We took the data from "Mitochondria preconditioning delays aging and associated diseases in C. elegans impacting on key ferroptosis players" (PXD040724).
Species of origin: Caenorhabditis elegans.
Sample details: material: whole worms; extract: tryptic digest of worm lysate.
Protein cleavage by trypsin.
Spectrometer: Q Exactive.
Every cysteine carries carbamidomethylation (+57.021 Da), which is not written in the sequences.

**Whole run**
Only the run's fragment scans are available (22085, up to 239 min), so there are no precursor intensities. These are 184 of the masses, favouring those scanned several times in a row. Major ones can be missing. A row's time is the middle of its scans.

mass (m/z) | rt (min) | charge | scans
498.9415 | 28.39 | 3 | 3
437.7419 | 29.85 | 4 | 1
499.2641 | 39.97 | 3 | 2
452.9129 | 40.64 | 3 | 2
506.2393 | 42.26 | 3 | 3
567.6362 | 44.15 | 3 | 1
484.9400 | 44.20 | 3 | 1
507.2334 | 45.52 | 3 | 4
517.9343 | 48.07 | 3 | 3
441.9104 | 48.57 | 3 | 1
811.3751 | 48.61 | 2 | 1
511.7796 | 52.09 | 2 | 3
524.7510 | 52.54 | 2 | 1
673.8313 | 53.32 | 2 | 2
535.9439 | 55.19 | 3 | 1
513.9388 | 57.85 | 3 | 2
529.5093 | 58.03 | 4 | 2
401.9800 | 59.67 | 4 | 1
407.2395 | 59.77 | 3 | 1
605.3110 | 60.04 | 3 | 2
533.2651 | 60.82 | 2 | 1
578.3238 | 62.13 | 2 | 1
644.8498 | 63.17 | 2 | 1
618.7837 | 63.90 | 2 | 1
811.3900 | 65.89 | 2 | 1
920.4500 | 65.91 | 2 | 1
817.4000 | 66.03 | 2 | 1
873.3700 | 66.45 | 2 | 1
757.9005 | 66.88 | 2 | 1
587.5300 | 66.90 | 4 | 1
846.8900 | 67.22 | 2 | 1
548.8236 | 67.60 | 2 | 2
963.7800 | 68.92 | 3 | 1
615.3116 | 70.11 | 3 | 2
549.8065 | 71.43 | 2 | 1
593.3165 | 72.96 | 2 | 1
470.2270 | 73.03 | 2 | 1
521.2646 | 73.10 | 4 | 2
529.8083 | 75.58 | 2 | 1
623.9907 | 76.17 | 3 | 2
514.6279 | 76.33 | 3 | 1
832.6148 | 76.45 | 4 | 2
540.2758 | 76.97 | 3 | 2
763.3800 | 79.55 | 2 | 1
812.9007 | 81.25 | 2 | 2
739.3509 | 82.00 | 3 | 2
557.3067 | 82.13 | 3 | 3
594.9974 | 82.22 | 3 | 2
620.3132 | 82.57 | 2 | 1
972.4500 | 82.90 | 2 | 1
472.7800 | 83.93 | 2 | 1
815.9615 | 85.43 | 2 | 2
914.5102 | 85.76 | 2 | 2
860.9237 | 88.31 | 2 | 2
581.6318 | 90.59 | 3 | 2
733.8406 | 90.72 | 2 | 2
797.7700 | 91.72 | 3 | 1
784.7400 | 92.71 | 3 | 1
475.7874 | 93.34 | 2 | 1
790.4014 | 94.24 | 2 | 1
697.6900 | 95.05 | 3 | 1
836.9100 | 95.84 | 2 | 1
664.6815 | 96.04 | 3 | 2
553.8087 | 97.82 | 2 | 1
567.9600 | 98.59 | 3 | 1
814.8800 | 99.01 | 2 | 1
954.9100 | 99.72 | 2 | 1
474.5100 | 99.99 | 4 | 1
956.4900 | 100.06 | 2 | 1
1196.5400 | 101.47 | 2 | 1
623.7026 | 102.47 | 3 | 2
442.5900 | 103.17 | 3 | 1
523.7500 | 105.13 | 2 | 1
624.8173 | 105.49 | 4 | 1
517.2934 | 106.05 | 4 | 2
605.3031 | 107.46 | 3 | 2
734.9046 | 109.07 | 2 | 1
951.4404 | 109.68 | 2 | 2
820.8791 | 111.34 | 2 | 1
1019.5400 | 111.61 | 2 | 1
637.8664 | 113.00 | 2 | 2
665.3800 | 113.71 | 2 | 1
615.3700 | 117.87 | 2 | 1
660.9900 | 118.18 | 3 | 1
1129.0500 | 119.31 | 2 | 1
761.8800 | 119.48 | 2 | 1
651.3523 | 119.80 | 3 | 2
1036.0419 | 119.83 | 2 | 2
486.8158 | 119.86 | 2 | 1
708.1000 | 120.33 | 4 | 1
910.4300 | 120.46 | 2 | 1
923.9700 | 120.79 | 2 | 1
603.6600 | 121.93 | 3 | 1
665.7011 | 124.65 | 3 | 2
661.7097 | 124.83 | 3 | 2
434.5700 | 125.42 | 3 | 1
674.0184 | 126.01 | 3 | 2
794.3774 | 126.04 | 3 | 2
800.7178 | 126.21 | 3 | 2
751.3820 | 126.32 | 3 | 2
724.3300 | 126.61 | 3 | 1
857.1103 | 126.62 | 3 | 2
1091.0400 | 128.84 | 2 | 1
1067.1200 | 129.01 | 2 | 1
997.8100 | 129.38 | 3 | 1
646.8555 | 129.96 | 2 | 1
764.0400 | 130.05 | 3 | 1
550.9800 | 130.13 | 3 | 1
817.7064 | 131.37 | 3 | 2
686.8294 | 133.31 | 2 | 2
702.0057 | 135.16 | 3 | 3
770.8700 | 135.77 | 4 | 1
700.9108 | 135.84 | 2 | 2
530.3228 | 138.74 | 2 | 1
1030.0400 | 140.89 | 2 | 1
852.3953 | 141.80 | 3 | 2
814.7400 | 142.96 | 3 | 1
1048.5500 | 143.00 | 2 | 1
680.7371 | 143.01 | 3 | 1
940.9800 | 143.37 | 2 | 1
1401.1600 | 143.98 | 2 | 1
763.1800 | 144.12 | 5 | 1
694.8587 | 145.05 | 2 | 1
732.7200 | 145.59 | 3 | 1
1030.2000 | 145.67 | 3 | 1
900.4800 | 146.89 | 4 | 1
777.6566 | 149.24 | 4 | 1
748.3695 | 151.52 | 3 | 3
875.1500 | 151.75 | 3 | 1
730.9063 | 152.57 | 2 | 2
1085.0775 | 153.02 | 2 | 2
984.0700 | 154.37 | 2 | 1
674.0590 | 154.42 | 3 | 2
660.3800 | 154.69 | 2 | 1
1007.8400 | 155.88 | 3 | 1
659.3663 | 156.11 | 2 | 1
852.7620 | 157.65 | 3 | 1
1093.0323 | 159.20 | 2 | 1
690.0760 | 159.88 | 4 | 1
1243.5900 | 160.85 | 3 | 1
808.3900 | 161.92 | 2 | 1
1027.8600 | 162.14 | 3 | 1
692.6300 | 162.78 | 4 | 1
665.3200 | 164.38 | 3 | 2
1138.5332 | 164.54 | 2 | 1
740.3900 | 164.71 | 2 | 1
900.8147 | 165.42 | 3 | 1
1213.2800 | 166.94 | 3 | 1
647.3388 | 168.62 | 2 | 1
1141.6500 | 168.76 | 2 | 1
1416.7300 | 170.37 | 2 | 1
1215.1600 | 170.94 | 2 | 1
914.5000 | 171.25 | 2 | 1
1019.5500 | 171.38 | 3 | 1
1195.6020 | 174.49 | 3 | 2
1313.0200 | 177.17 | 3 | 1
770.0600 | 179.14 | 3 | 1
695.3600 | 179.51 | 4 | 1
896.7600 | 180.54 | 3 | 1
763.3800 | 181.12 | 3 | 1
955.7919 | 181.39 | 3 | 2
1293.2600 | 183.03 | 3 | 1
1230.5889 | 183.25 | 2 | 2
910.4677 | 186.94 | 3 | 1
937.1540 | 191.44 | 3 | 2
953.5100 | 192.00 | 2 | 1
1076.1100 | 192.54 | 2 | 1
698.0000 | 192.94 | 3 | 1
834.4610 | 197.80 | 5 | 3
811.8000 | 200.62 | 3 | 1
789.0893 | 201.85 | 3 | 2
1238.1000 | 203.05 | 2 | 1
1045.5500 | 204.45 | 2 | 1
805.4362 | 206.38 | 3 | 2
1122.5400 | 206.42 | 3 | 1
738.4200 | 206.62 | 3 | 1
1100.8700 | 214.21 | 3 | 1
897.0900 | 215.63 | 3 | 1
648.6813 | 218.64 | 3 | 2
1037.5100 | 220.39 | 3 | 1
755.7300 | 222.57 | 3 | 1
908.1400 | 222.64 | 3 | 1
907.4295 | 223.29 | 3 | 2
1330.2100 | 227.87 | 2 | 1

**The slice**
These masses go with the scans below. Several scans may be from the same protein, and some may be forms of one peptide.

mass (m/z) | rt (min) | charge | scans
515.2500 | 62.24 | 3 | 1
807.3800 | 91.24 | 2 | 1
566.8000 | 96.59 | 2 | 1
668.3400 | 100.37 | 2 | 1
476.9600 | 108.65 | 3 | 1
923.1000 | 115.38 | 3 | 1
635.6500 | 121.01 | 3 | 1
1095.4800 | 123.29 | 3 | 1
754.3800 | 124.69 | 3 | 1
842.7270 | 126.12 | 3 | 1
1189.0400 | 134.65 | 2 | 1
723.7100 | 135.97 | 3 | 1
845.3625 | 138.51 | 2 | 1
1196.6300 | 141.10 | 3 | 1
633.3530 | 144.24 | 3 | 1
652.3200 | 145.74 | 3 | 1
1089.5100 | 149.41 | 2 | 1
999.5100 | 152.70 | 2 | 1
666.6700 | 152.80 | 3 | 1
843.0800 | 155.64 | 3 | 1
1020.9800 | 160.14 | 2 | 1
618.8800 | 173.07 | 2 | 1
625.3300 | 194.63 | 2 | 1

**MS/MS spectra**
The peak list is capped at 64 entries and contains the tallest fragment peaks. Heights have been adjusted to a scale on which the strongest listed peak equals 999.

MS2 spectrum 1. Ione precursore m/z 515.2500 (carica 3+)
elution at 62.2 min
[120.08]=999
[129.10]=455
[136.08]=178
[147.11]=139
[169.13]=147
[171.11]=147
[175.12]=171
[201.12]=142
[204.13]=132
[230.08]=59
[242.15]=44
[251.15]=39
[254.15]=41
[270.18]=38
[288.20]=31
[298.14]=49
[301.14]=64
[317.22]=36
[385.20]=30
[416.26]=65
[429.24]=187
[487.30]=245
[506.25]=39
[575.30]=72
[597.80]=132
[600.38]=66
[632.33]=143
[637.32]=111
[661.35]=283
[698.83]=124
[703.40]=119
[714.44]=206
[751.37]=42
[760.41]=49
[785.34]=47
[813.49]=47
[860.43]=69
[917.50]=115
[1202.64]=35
Peptide matches:
* FSDNYDVKEELGK	firm
Source protein: Calcium/calmodulin-dependent protein kinase type II (unc-43, O62305)
Fragment annotation:
* 120.08 = imm. F
* 129.10 = y1-H2O
* 136.08 = imm. Y
* 147.11 = y1
* 171.11 = int LG
* 204.13 = y2
* 230.08 = int DN
* 317.22 = y3
* 429.24 = y4-NH3
* 575.30 = y5
* 597.80 = y10++
* 698.83 = y12++
* 703.40 = y6
* 917.50 = y8

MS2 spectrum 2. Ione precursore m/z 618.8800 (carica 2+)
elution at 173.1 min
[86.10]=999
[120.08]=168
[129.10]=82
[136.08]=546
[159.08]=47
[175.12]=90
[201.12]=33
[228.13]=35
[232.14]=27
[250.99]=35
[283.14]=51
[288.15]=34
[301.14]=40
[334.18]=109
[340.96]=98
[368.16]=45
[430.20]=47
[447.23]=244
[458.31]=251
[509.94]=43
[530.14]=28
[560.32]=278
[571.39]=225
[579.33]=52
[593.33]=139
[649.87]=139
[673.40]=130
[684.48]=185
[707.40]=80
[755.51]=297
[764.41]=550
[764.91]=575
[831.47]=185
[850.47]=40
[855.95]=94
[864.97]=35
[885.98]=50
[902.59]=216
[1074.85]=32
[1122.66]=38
Peptide matches:
* LGYFALIGLLR selected as M+1	good
Fragment annotation:
* 86.10 = imm. L/I
* 120.08 = imm. F
* 136.08 = imm. Y
* 175.12 = y1
* 334.18 = b3
* 368.16 = int GYF
* 458.31 = y4
* 571.39 = y5
* 684.48 = y6
* 755.51 = y7
* 902.59 = y8
* 1122.66 = y10

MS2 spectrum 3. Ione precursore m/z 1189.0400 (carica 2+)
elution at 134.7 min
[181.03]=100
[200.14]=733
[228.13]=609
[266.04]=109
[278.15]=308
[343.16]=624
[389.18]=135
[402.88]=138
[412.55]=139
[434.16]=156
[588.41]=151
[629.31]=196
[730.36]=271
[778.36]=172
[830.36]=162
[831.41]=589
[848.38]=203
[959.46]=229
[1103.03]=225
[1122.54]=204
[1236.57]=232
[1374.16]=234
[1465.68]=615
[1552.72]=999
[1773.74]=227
Peptide matches:
* NIDFNGYSTQNYQTTGFFMK selected as M+1	fair
* NIDFN[Deamidated]GYSTQNYQTTGFFMK	speculative
Source protein: CUB_2 domain-containing protein (CELE_F54E2.1, Q9TXK1)
Fragment annotation (best match):
* 200.14 = a2
* 228.13 = b2
* 278.15 = y2
* 343.16 = b3
* 629.31 = y5
* 730.36 = y6
* 831.41 = y7
* 959.46 = y8
* 1122.54 = y9
* 1236.57 = y10
* 1465.68 = y12
* 1552.72 = y13

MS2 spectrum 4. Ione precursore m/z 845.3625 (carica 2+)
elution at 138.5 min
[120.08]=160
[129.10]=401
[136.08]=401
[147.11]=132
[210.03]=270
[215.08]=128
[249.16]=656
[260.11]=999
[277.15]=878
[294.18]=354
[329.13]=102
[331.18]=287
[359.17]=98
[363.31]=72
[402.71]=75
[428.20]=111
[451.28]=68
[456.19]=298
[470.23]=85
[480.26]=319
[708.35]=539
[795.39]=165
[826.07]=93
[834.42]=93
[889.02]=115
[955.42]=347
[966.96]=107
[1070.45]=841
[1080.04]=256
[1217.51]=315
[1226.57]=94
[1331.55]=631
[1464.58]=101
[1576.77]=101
Peptide matches:
* AGMVNFDCSPMWFK	firm
Source protein: Aromatic-L-amino-acid decarboxylase (bas-1, H2KYG4)
Fragment annotation:
* 120.08 = imm. F
* 129.10 = y1-H2O
* 147.11 = y1
* 260.11 = b3
* 277.15 = y2-NH3
* 294.18 = y2
* 331.18 = a4
* 359.17 = b4
* 456.19 = b5-NH3
* 480.26 = y3
* 708.35 = y5
* 795.39 = y6
* 955.42 = y7
* 1070.45 = y8
* 1217.51 = y9
* 1331.55 = y10

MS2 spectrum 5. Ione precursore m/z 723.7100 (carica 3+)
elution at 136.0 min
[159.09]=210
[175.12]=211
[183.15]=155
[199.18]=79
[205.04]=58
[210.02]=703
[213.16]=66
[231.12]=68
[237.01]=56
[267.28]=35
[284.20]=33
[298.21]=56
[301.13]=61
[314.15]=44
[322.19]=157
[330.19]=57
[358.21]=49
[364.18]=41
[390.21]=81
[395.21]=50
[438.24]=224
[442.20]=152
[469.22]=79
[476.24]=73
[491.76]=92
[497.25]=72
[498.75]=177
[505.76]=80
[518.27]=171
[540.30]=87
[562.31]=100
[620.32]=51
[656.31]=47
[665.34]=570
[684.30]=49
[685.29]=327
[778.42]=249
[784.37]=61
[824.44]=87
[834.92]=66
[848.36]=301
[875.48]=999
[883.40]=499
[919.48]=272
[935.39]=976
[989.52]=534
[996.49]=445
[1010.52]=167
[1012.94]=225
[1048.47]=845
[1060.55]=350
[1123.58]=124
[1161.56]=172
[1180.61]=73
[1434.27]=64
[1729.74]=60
Peptide matches:
* VDHQGFAQLLANPIFQTNR	firm
Source protein: Nuclear pore protein (npp-13, Q9BKT9)
Fragment annotation:
* 175.12 = y1
* 298.21 = int LLA
* 358.21 = int PIF
* 390.21 = y3
* 438.24 = y7++
* 442.20 = b8++
* 498.75 = b9++
* 518.27 = y4
* 656.31 = a6
* 665.34 = y5
* 684.30 = b6
* 778.42 = y6
* 875.48 = y7
* 883.40 = b8
* 989.52 = y8
* 996.49 = b9
* 1060.55 = y9
* 1180.61 = b11

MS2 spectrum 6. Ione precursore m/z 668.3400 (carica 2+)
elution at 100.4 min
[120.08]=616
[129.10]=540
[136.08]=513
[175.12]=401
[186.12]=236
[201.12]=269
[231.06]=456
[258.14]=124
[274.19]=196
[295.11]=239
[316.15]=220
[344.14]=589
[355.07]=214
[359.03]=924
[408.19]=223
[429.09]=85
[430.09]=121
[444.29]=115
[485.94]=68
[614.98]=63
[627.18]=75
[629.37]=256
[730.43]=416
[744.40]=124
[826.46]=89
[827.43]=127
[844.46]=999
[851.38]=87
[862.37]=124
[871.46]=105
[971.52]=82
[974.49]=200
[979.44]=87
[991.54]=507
Peptide matches: not identified

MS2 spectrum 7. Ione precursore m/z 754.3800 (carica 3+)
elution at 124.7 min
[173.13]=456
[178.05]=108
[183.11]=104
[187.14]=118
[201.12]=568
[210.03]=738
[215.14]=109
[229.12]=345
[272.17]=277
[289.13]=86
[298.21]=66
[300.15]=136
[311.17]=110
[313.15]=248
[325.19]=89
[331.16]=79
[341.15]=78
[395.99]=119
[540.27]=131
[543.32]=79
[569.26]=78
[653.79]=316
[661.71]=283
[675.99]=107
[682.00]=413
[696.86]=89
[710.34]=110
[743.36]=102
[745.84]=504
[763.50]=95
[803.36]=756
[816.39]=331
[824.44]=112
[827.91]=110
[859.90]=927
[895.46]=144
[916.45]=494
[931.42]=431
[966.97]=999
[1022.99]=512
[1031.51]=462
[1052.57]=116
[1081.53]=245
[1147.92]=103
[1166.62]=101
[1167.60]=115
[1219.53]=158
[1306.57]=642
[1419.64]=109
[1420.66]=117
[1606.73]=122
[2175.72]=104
Peptide matches:
* VTQTLLDAISCKDFETYTR	firm
Source protein: Calcium/calmodulin-dependent protein kinase type II (unc-43, O62305)
Fragment annotation:
* 173.13 = a2
* 183.11 = b2-H2O
* 187.14 = int TL-CO
* 201.12 = b2
* 215.14 = int TL
* 229.12 = int LD
* 289.13 = int CK
* 300.15 = int LDA
* 311.17 = b3-H2O
* 313.15 = int TQT-H2O
* 331.16 = int TQT
* 540.27 = y4
* 543.32 = b5
* 653.79 = y10++
* 710.34 = y11++
* 745.84 = y12++
* 803.36 = y13++
* 816.39 = y6
* 824.44 = b8-H2O
* 859.90 = y14++
* 916.45 = y15++
* 931.42 = y7
* 966.97 = y16++
* 1081.53 = y18++
* 1219.53 = y9
* 1306.57 = y10
* 1419.64 = y11
* 1420.66 = y11 iso1

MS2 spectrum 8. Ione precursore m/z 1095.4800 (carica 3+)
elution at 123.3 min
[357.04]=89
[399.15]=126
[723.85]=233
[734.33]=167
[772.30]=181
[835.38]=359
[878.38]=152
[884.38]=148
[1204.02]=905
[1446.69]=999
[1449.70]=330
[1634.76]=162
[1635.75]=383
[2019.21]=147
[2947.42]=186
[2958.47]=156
Peptide matches:
* VGTEESFQPEDDSIDGMPTWQVTYHCVR selected as M+1	tentative
Source protein: Nuclear pore protein (npp-13, Q9BKT9), if the peptide is right
Fragment annotation:
* 723.85 = y11++
* 734.33 = y5
* 835.38 = y6
* 878.38 = b8
* 1446.69 = y11
* 1634.76 = y13

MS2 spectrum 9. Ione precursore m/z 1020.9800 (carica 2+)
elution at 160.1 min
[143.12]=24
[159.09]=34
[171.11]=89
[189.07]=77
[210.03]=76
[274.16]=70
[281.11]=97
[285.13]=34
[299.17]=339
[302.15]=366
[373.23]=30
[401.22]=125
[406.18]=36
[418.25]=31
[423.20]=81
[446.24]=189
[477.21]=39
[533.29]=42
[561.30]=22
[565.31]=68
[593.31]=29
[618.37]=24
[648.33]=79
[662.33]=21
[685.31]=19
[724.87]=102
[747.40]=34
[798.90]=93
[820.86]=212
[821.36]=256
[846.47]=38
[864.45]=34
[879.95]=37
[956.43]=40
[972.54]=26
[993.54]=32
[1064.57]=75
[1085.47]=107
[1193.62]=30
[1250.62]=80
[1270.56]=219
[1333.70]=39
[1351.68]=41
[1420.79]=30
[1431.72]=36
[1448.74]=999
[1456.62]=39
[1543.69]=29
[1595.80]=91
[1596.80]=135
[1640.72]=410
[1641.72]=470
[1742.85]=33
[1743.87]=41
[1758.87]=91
Peptide matches:
* MGIVPSWGGAEYMEGIMGR	good
Source protein: Ethylmalonyl-CoA decarboxylase (C32E8.9, P91130)
Fragment annotation:
* 159.09 = imm. W
* 189.07 = b2
* 274.16 = a3
* 302.15 = b3
* 373.23 = a4
* 401.22 = b4
* 533.29 = y5
* 662.33 = y6
* 820.86 = y15++
* 821.36 = y15++ iso1
* 956.43 = y8
* 1085.47 = y9
* 1270.56 = y12
* 1456.62 = y13
* 1640.72 = y15
* 1641.72 = y15 iso1
Looks chimeric with: AVQFFPTGEAFVVSSIEGR (2+, m/z 1021.02): b2 171.11, b3 299.17, b4 446.24, y5 561.30, b5 593.31, y6 648.33, y7 747.40, y8 846.47, y10 1064.57, y13 1351.68, y14 1448.74, y15 1595.80

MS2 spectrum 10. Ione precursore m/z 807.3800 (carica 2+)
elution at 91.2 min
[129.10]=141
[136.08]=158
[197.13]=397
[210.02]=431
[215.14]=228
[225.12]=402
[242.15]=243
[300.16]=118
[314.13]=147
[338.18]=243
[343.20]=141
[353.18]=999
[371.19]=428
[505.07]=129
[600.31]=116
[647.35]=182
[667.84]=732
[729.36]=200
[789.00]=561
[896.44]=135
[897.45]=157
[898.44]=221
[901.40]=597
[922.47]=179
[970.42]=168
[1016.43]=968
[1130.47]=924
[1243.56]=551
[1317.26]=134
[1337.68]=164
Peptide matches: no confident match

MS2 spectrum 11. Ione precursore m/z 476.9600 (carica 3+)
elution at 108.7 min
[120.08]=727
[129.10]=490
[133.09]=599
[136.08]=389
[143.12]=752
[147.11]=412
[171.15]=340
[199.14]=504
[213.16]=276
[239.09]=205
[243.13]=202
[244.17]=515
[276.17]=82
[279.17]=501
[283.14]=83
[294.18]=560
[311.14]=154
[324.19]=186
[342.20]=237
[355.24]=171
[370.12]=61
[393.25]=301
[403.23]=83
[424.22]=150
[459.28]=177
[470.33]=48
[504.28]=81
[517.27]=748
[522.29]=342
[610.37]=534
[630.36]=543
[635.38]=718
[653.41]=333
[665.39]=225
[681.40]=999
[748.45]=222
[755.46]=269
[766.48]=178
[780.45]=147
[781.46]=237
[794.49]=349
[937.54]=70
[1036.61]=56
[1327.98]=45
Peptide matches:
* VVRPSAALLEVFK	firm
Source protein: Ethylmalonyl-CoA decarboxylase (C32E8.9, P91130)
Fragment annotation:
* 120.08 = imm. F
* 129.10 = y1-H2O
* 147.11 = y1
* 171.15 = a2
* 199.14 = b2
* 243.13 = int LE
* 276.17 = y2-H2O
* 294.18 = y2
* 324.19 = int LEV-H2O
* 342.20 = int LEV
* 355.24 = b3
* 393.25 = y3
* 504.28 = y4-H2O
* 522.29 = y4
* 610.37 = b6
* 635.38 = y5
* 653.41 = a7
* 665.39 = y12++
* 681.40 = b7
* 748.45 = y6
* 794.49 = b8
* 1036.61 = b10

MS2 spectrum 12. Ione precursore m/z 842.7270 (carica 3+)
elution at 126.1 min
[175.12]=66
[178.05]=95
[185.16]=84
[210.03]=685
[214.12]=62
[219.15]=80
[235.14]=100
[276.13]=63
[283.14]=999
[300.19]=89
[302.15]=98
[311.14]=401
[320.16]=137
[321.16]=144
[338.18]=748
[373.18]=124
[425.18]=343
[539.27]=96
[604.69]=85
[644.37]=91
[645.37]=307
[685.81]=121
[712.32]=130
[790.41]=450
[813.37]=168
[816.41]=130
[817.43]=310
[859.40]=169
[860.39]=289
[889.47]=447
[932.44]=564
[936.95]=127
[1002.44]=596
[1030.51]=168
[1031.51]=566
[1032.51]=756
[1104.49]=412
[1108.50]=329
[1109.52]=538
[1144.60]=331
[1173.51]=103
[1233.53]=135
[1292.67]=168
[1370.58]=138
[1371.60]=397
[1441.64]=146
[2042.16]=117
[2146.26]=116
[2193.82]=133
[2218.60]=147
Peptide matches:
* YFNVDAVYLAHEYQTTASDYR	firm
Source protein: Aromatic-L-amino-acid decarboxylase (bas-1, H2KYG4)
Fragment annotation:
* 175.12 = y1
* 283.14 = a2
* 311.14 = b2
* 338.18 = y2
* 425.18 = b3
* 685.81 = y11++
* 712.32 = y6
* 813.37 = y7
* 859.40 = y14++
* 1104.49 = y9
* 1108.50 = y19++
* 1173.51 = y20-NH3++
* 1233.53 = y10
* 1370.58 = y11
* 1441.64 = y12

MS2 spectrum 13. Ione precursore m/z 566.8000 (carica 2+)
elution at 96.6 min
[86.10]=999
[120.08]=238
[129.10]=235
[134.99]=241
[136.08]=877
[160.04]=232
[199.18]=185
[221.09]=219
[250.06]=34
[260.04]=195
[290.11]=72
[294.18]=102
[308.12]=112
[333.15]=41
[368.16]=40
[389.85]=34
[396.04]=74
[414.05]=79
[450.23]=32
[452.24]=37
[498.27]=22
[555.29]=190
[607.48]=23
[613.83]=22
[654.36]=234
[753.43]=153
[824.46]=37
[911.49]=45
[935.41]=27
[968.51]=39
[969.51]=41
Peptide matches:
* YGSAVVGGFFK selected as M+1	good
Fragment annotation:
* 120.08 = imm. F
* 129.10 = y1-H2O
* 136.08 = imm. Y
* 221.09 = b2
* 290.11 = b3-H2O
* 294.18 = y2
* 308.12 = b3
* 498.27 = y4
* 555.29 = y5
* 654.36 = y6
* 753.43 = y7
* 824.46 = y8
* 911.49 = y9
* 968.51 = y10
* 969.51 = y10 iso1

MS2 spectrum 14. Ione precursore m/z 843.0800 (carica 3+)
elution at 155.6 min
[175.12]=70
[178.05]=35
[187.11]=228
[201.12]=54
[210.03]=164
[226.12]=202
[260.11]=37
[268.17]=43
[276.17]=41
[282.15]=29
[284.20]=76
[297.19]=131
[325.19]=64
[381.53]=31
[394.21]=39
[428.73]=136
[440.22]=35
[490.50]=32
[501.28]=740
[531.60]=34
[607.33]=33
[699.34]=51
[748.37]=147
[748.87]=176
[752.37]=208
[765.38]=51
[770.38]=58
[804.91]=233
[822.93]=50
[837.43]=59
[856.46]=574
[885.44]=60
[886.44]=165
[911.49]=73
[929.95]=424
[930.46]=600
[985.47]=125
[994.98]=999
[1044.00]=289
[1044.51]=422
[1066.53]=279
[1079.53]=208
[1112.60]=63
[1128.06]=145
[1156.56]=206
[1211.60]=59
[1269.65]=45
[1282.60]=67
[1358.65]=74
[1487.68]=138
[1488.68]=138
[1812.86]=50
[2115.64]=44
Peptide matches: none found

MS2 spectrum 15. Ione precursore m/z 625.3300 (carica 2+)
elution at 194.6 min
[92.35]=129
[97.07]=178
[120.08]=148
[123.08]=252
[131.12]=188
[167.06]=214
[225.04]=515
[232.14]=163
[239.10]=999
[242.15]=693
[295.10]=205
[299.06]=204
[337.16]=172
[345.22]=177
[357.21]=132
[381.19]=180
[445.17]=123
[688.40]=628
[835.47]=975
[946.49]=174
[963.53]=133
Peptide matches:
* [Acetyl]-MLQFTEILGR	good
Source protein: Nuclear pore protein (npp-13, Q9BKT9)
Fragment annotation:
* 120.08 = imm. F
* 232.14 = y2
* 345.22 = y3
* 688.40 = y6
* 835.47 = y7
* 946.49 = y8-NH3
* 963.53 = y8

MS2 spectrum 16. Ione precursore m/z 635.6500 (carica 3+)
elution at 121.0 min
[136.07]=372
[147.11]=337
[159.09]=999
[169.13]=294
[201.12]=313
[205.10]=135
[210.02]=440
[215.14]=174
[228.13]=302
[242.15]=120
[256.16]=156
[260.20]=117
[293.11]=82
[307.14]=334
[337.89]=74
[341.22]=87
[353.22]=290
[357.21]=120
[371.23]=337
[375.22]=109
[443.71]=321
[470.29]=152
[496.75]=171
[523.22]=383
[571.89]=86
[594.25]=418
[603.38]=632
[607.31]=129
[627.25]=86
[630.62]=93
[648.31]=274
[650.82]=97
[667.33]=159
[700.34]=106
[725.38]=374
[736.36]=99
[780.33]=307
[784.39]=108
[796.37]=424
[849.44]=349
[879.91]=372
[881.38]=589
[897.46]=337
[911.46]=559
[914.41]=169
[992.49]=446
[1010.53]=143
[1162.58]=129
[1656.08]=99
Peptide matches:
* KIEPEQWITWASECK	good
Source protein: Serine/threonine-protein phosphatase 6 catalytic subunit (pph-6, Q09496)
Fragment annotation:
* 147.11 = y1
* 159.09 = imm. W
* 215.14 = int IT
* 307.14 = y2
* 353.22 = b3-H2O
* 371.23 = b3
* 523.22 = y4
* 594.25 = y5
* 725.38 = b6
* 780.33 = y6
* 879.91 = b14++
* 881.38 = y7
* 911.46 = b7

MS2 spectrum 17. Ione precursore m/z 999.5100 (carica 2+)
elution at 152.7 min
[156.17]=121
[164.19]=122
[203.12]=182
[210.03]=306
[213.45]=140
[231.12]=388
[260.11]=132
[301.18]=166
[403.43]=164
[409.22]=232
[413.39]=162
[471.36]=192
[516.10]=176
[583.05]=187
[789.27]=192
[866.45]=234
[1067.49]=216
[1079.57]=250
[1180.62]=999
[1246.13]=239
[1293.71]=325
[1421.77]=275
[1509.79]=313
Peptide matches:
* MVVCSQLTTLDDIIYAR	good
Source protein: Aromatic-L-amino-acid decarboxylase (bas-1, H2KYG4)
Fragment annotation:
* 203.12 = a2
* 231.12 = b2
* 260.11 = int VC
* 409.22 = y3
* 1079.57 = y9
* 1180.62 = y10
* 1293.71 = y11
* 1421.77 = y12

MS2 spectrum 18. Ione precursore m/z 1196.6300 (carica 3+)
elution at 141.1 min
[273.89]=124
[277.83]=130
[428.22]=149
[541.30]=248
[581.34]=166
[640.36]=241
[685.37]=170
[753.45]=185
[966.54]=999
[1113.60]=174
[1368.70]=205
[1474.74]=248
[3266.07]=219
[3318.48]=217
Peptide matches:
* LVAGEAVLVGVN[Deamidated]VDHDTLVQAGSTQFPLAQNQPAK	speculative
* LVAGEAVLVGVNVDHDTLVQ[Deamidated]AGSTQFPLAQNQPAK	speculative
* LVAGEAVLVGVNVDHDTLVQAGSTQ[Deamidated]FPLAQNQPAK	speculative
* LVAGEAVLVGVNVDHDTLVQAGSTQFPLAQNQPAK selected as M+1	speculative
Source protein: Peptidase_M16 domain-containing protein (ucr-2.1, G5EDD1), if the peptide is right
Fragment annotation (best match):
* 541.30 = b6
* 640.36 = b7
* 685.37 = y6
* 753.45 = b8
* 966.54 = y9
* 1113.60 = y10
* 1368.70 = y26++
* 1474.74 = y28++

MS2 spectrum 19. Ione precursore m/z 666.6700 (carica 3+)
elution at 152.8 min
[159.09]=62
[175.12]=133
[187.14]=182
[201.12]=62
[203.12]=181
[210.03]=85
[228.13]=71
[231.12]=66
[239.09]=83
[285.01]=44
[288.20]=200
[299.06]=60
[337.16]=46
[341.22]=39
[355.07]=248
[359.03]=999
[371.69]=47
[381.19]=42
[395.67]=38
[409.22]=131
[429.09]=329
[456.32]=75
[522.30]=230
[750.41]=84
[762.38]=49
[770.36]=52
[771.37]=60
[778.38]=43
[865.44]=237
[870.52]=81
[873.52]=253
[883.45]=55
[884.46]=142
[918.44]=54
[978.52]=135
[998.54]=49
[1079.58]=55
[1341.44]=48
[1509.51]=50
The same neutral mass as scan 17, at another charge and at about the same time. The peaks in common include scan 17's b2, y3 and y9.
Peptide matches:
* MVVCSQLTTLDDIIYAR	firm
Source protein: Aromatic-L-amino-acid decarboxylase (bas-1, H2KYG4)
Fragment annotation:
* 175.12 = y1
* 203.12 = a2
* 231.12 = b2
* 409.22 = y3
* 522.30 = y4
* 750.41 = y6
* 865.44 = y7
* 884.46 = y15++
* 978.52 = y8
* 1079.58 = y9

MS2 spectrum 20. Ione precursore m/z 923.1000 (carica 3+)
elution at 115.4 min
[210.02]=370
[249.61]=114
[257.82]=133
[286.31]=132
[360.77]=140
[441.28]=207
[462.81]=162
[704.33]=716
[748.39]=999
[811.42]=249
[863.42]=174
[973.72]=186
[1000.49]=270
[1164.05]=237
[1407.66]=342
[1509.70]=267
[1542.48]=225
Peptide matches:
* VNKVDDEASGMITPYFHDPTVFER	tentative
Source protein: Aromatic-L-amino-acid decarboxylase (bas-1, H2KYG4), if the peptide is right
Fragment annotation:
* 441.28 = b4
* 704.33 = y11++
* 748.39 = y6
* 863.42 = y7
* 1407.66 = y11

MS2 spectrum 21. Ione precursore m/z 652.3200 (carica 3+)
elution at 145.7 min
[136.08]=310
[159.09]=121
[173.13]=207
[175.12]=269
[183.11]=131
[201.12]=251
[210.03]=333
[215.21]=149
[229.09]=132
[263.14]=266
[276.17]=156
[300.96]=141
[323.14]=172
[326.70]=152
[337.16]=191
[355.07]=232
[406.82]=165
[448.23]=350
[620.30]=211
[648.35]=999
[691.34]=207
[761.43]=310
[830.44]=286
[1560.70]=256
Peptide matches:
* VTEEFLMNNDLSLLCR selected as M+1	fair
Source protein: Serine/threonine-protein phosphatase 6 catalytic subunit (pph-6, Q09496), if the peptide is right
Fragment annotation:
* 173.13 = a2
* 175.12 = y1
* 183.11 = b2-H2O
* 201.12 = b2
* 229.09 = int NN
* 448.23 = y3
* 648.35 = y5
* 761.43 = y6

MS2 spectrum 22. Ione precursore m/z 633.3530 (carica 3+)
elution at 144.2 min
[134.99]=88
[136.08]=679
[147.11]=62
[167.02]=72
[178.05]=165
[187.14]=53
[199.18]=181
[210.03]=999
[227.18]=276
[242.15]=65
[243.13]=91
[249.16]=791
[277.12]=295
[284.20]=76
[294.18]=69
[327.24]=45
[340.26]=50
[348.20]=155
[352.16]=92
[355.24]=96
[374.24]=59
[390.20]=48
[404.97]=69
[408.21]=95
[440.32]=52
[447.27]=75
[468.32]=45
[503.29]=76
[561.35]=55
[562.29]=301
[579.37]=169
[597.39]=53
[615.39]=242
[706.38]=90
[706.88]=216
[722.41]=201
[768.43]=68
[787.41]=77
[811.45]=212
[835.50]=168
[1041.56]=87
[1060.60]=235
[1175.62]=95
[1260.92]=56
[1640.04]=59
Peptide matches:
* LYPLHVDPQLTDVLFK	firm
Source protein: Nuclear pore protein (npp-13, Q9BKT9)
Fragment annotation:
* 136.08 = imm. Y
* 147.11 = y1
* 249.16 = a2
* 294.18 = y2
* 348.20 = int PLH
* 352.16 = int HVD
* 447.27 = int PLHV
* 706.38 = y12++
* 722.41 = y6
* 811.45 = y14++
* 835.50 = y7
* 1060.60 = y9
* 1175.62 = y10

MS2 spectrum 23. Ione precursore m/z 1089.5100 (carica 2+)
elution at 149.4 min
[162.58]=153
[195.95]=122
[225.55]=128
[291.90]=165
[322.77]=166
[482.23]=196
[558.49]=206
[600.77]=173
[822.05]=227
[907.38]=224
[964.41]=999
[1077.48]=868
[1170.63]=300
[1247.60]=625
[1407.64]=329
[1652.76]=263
Peptide matches:
* NGVEQELCGILGGSEGDWTR selected as M+1	fair
* N[Deamidated]GVEQELCGILGGSEGDWTR	speculative
Source protein: Nuclear pore protein (npp-13, Q9BKT9)
Fragment annotation (best match):
* 907.38 = y8
* 964.41 = y9
* 1077.48 = y10
* 1247.60 = y12
* 1407.64 = y13

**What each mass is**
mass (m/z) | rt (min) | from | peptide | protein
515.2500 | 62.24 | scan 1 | FSDNYDVKEELGK | unc-43
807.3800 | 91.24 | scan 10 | unknown | -
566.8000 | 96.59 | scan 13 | YGSAVVGGFFK selected as M+1 | -
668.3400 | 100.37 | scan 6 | unknown | -
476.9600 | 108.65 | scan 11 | VVRPSAALLEVFK | C32E8.9
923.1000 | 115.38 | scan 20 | VNKVDDEASGMITPYFHDPTVFER (uncertain) | bas-1, if the peptide is right
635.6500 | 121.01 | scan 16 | KIEPEQWITWASECK | pph-6
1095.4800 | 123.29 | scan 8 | VGTEESFQPEDDSIDGMPTWQVTYHCVR selected as M+1 (uncertain) | npp-13, if the peptide is right
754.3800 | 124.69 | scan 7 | VTQTLLDAISCKDFETYTR | unc-43
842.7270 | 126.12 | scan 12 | YFNVDAVYLAHEYQTTASDYR | bas-1
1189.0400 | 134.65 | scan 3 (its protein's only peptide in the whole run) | NIDFNGYSTQNYQTTGFFMK selected as M+1 (uncertain) | CUB_2 domain-containing protein (Q9TXK1) (rests on one peptide)
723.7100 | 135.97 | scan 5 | VDHQGFAQLLANPIFQTNR | npp-13
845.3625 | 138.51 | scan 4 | AGMVNFDCSPMWFK | bas-1
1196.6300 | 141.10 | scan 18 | LVAGEAVLVGVN[Deamidated]VDHDTLVQAGSTQFPLAQNQPAK (only a guess) | ucr-2.1, if the peptide is right
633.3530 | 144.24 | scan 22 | LYPLHVDPQLTDVLFK | npp-13
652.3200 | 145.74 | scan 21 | VTEEFLMNNDLSLLCR selected as M+1 (uncertain) | pph-6, if the peptide is right
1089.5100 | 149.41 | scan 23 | NGVEQELCGILGGSEGDWTR selected as M+1 (uncertain) | npp-13
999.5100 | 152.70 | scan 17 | MVVCSQLTTLDDIIYAR | bas-1
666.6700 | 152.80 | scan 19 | MVVCSQLTTLDDIIYAR | bas-1
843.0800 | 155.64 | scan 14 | unknown | -
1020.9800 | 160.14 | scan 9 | MGIVPSWGGAEYMEGIMGR | C32E8.9
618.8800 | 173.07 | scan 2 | LGYFALIGLLR selected as M+1 | -
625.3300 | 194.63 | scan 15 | [Acetyl]-MLQFTEILGR | npp-13

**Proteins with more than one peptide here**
- Scans 1 and 7: 2 peptides of Calcium/calmodulin-dependent protein kinase type II (unc-43, O62305). These scans cover residues 8-20 and 594-612 of its 720 residues.
- Scans 4, 12, 17 and 19: 3 peptides of Aromatic-L-amino-acid decarboxylase (bas-1, H2KYG4). These scans cover residues 344-357, 365-385 and 487-503 of its 514 residues. Scan 20 may belong here too.
- Scans 5, 15, 22 and 23: 4 peptides of Nuclear pore protein (npp-13, Q9BKT9). These scans cover residues 1-29, 42-61 and 395-410 of its 787 residues. Scan 8 may belong here too.
- Scans 9 and 11: 2 peptides of Ethylmalonyl-CoA decarboxylase (C32E8.9, P91130). These scans cover residues 5-17 and 157-175 of its 268 residues.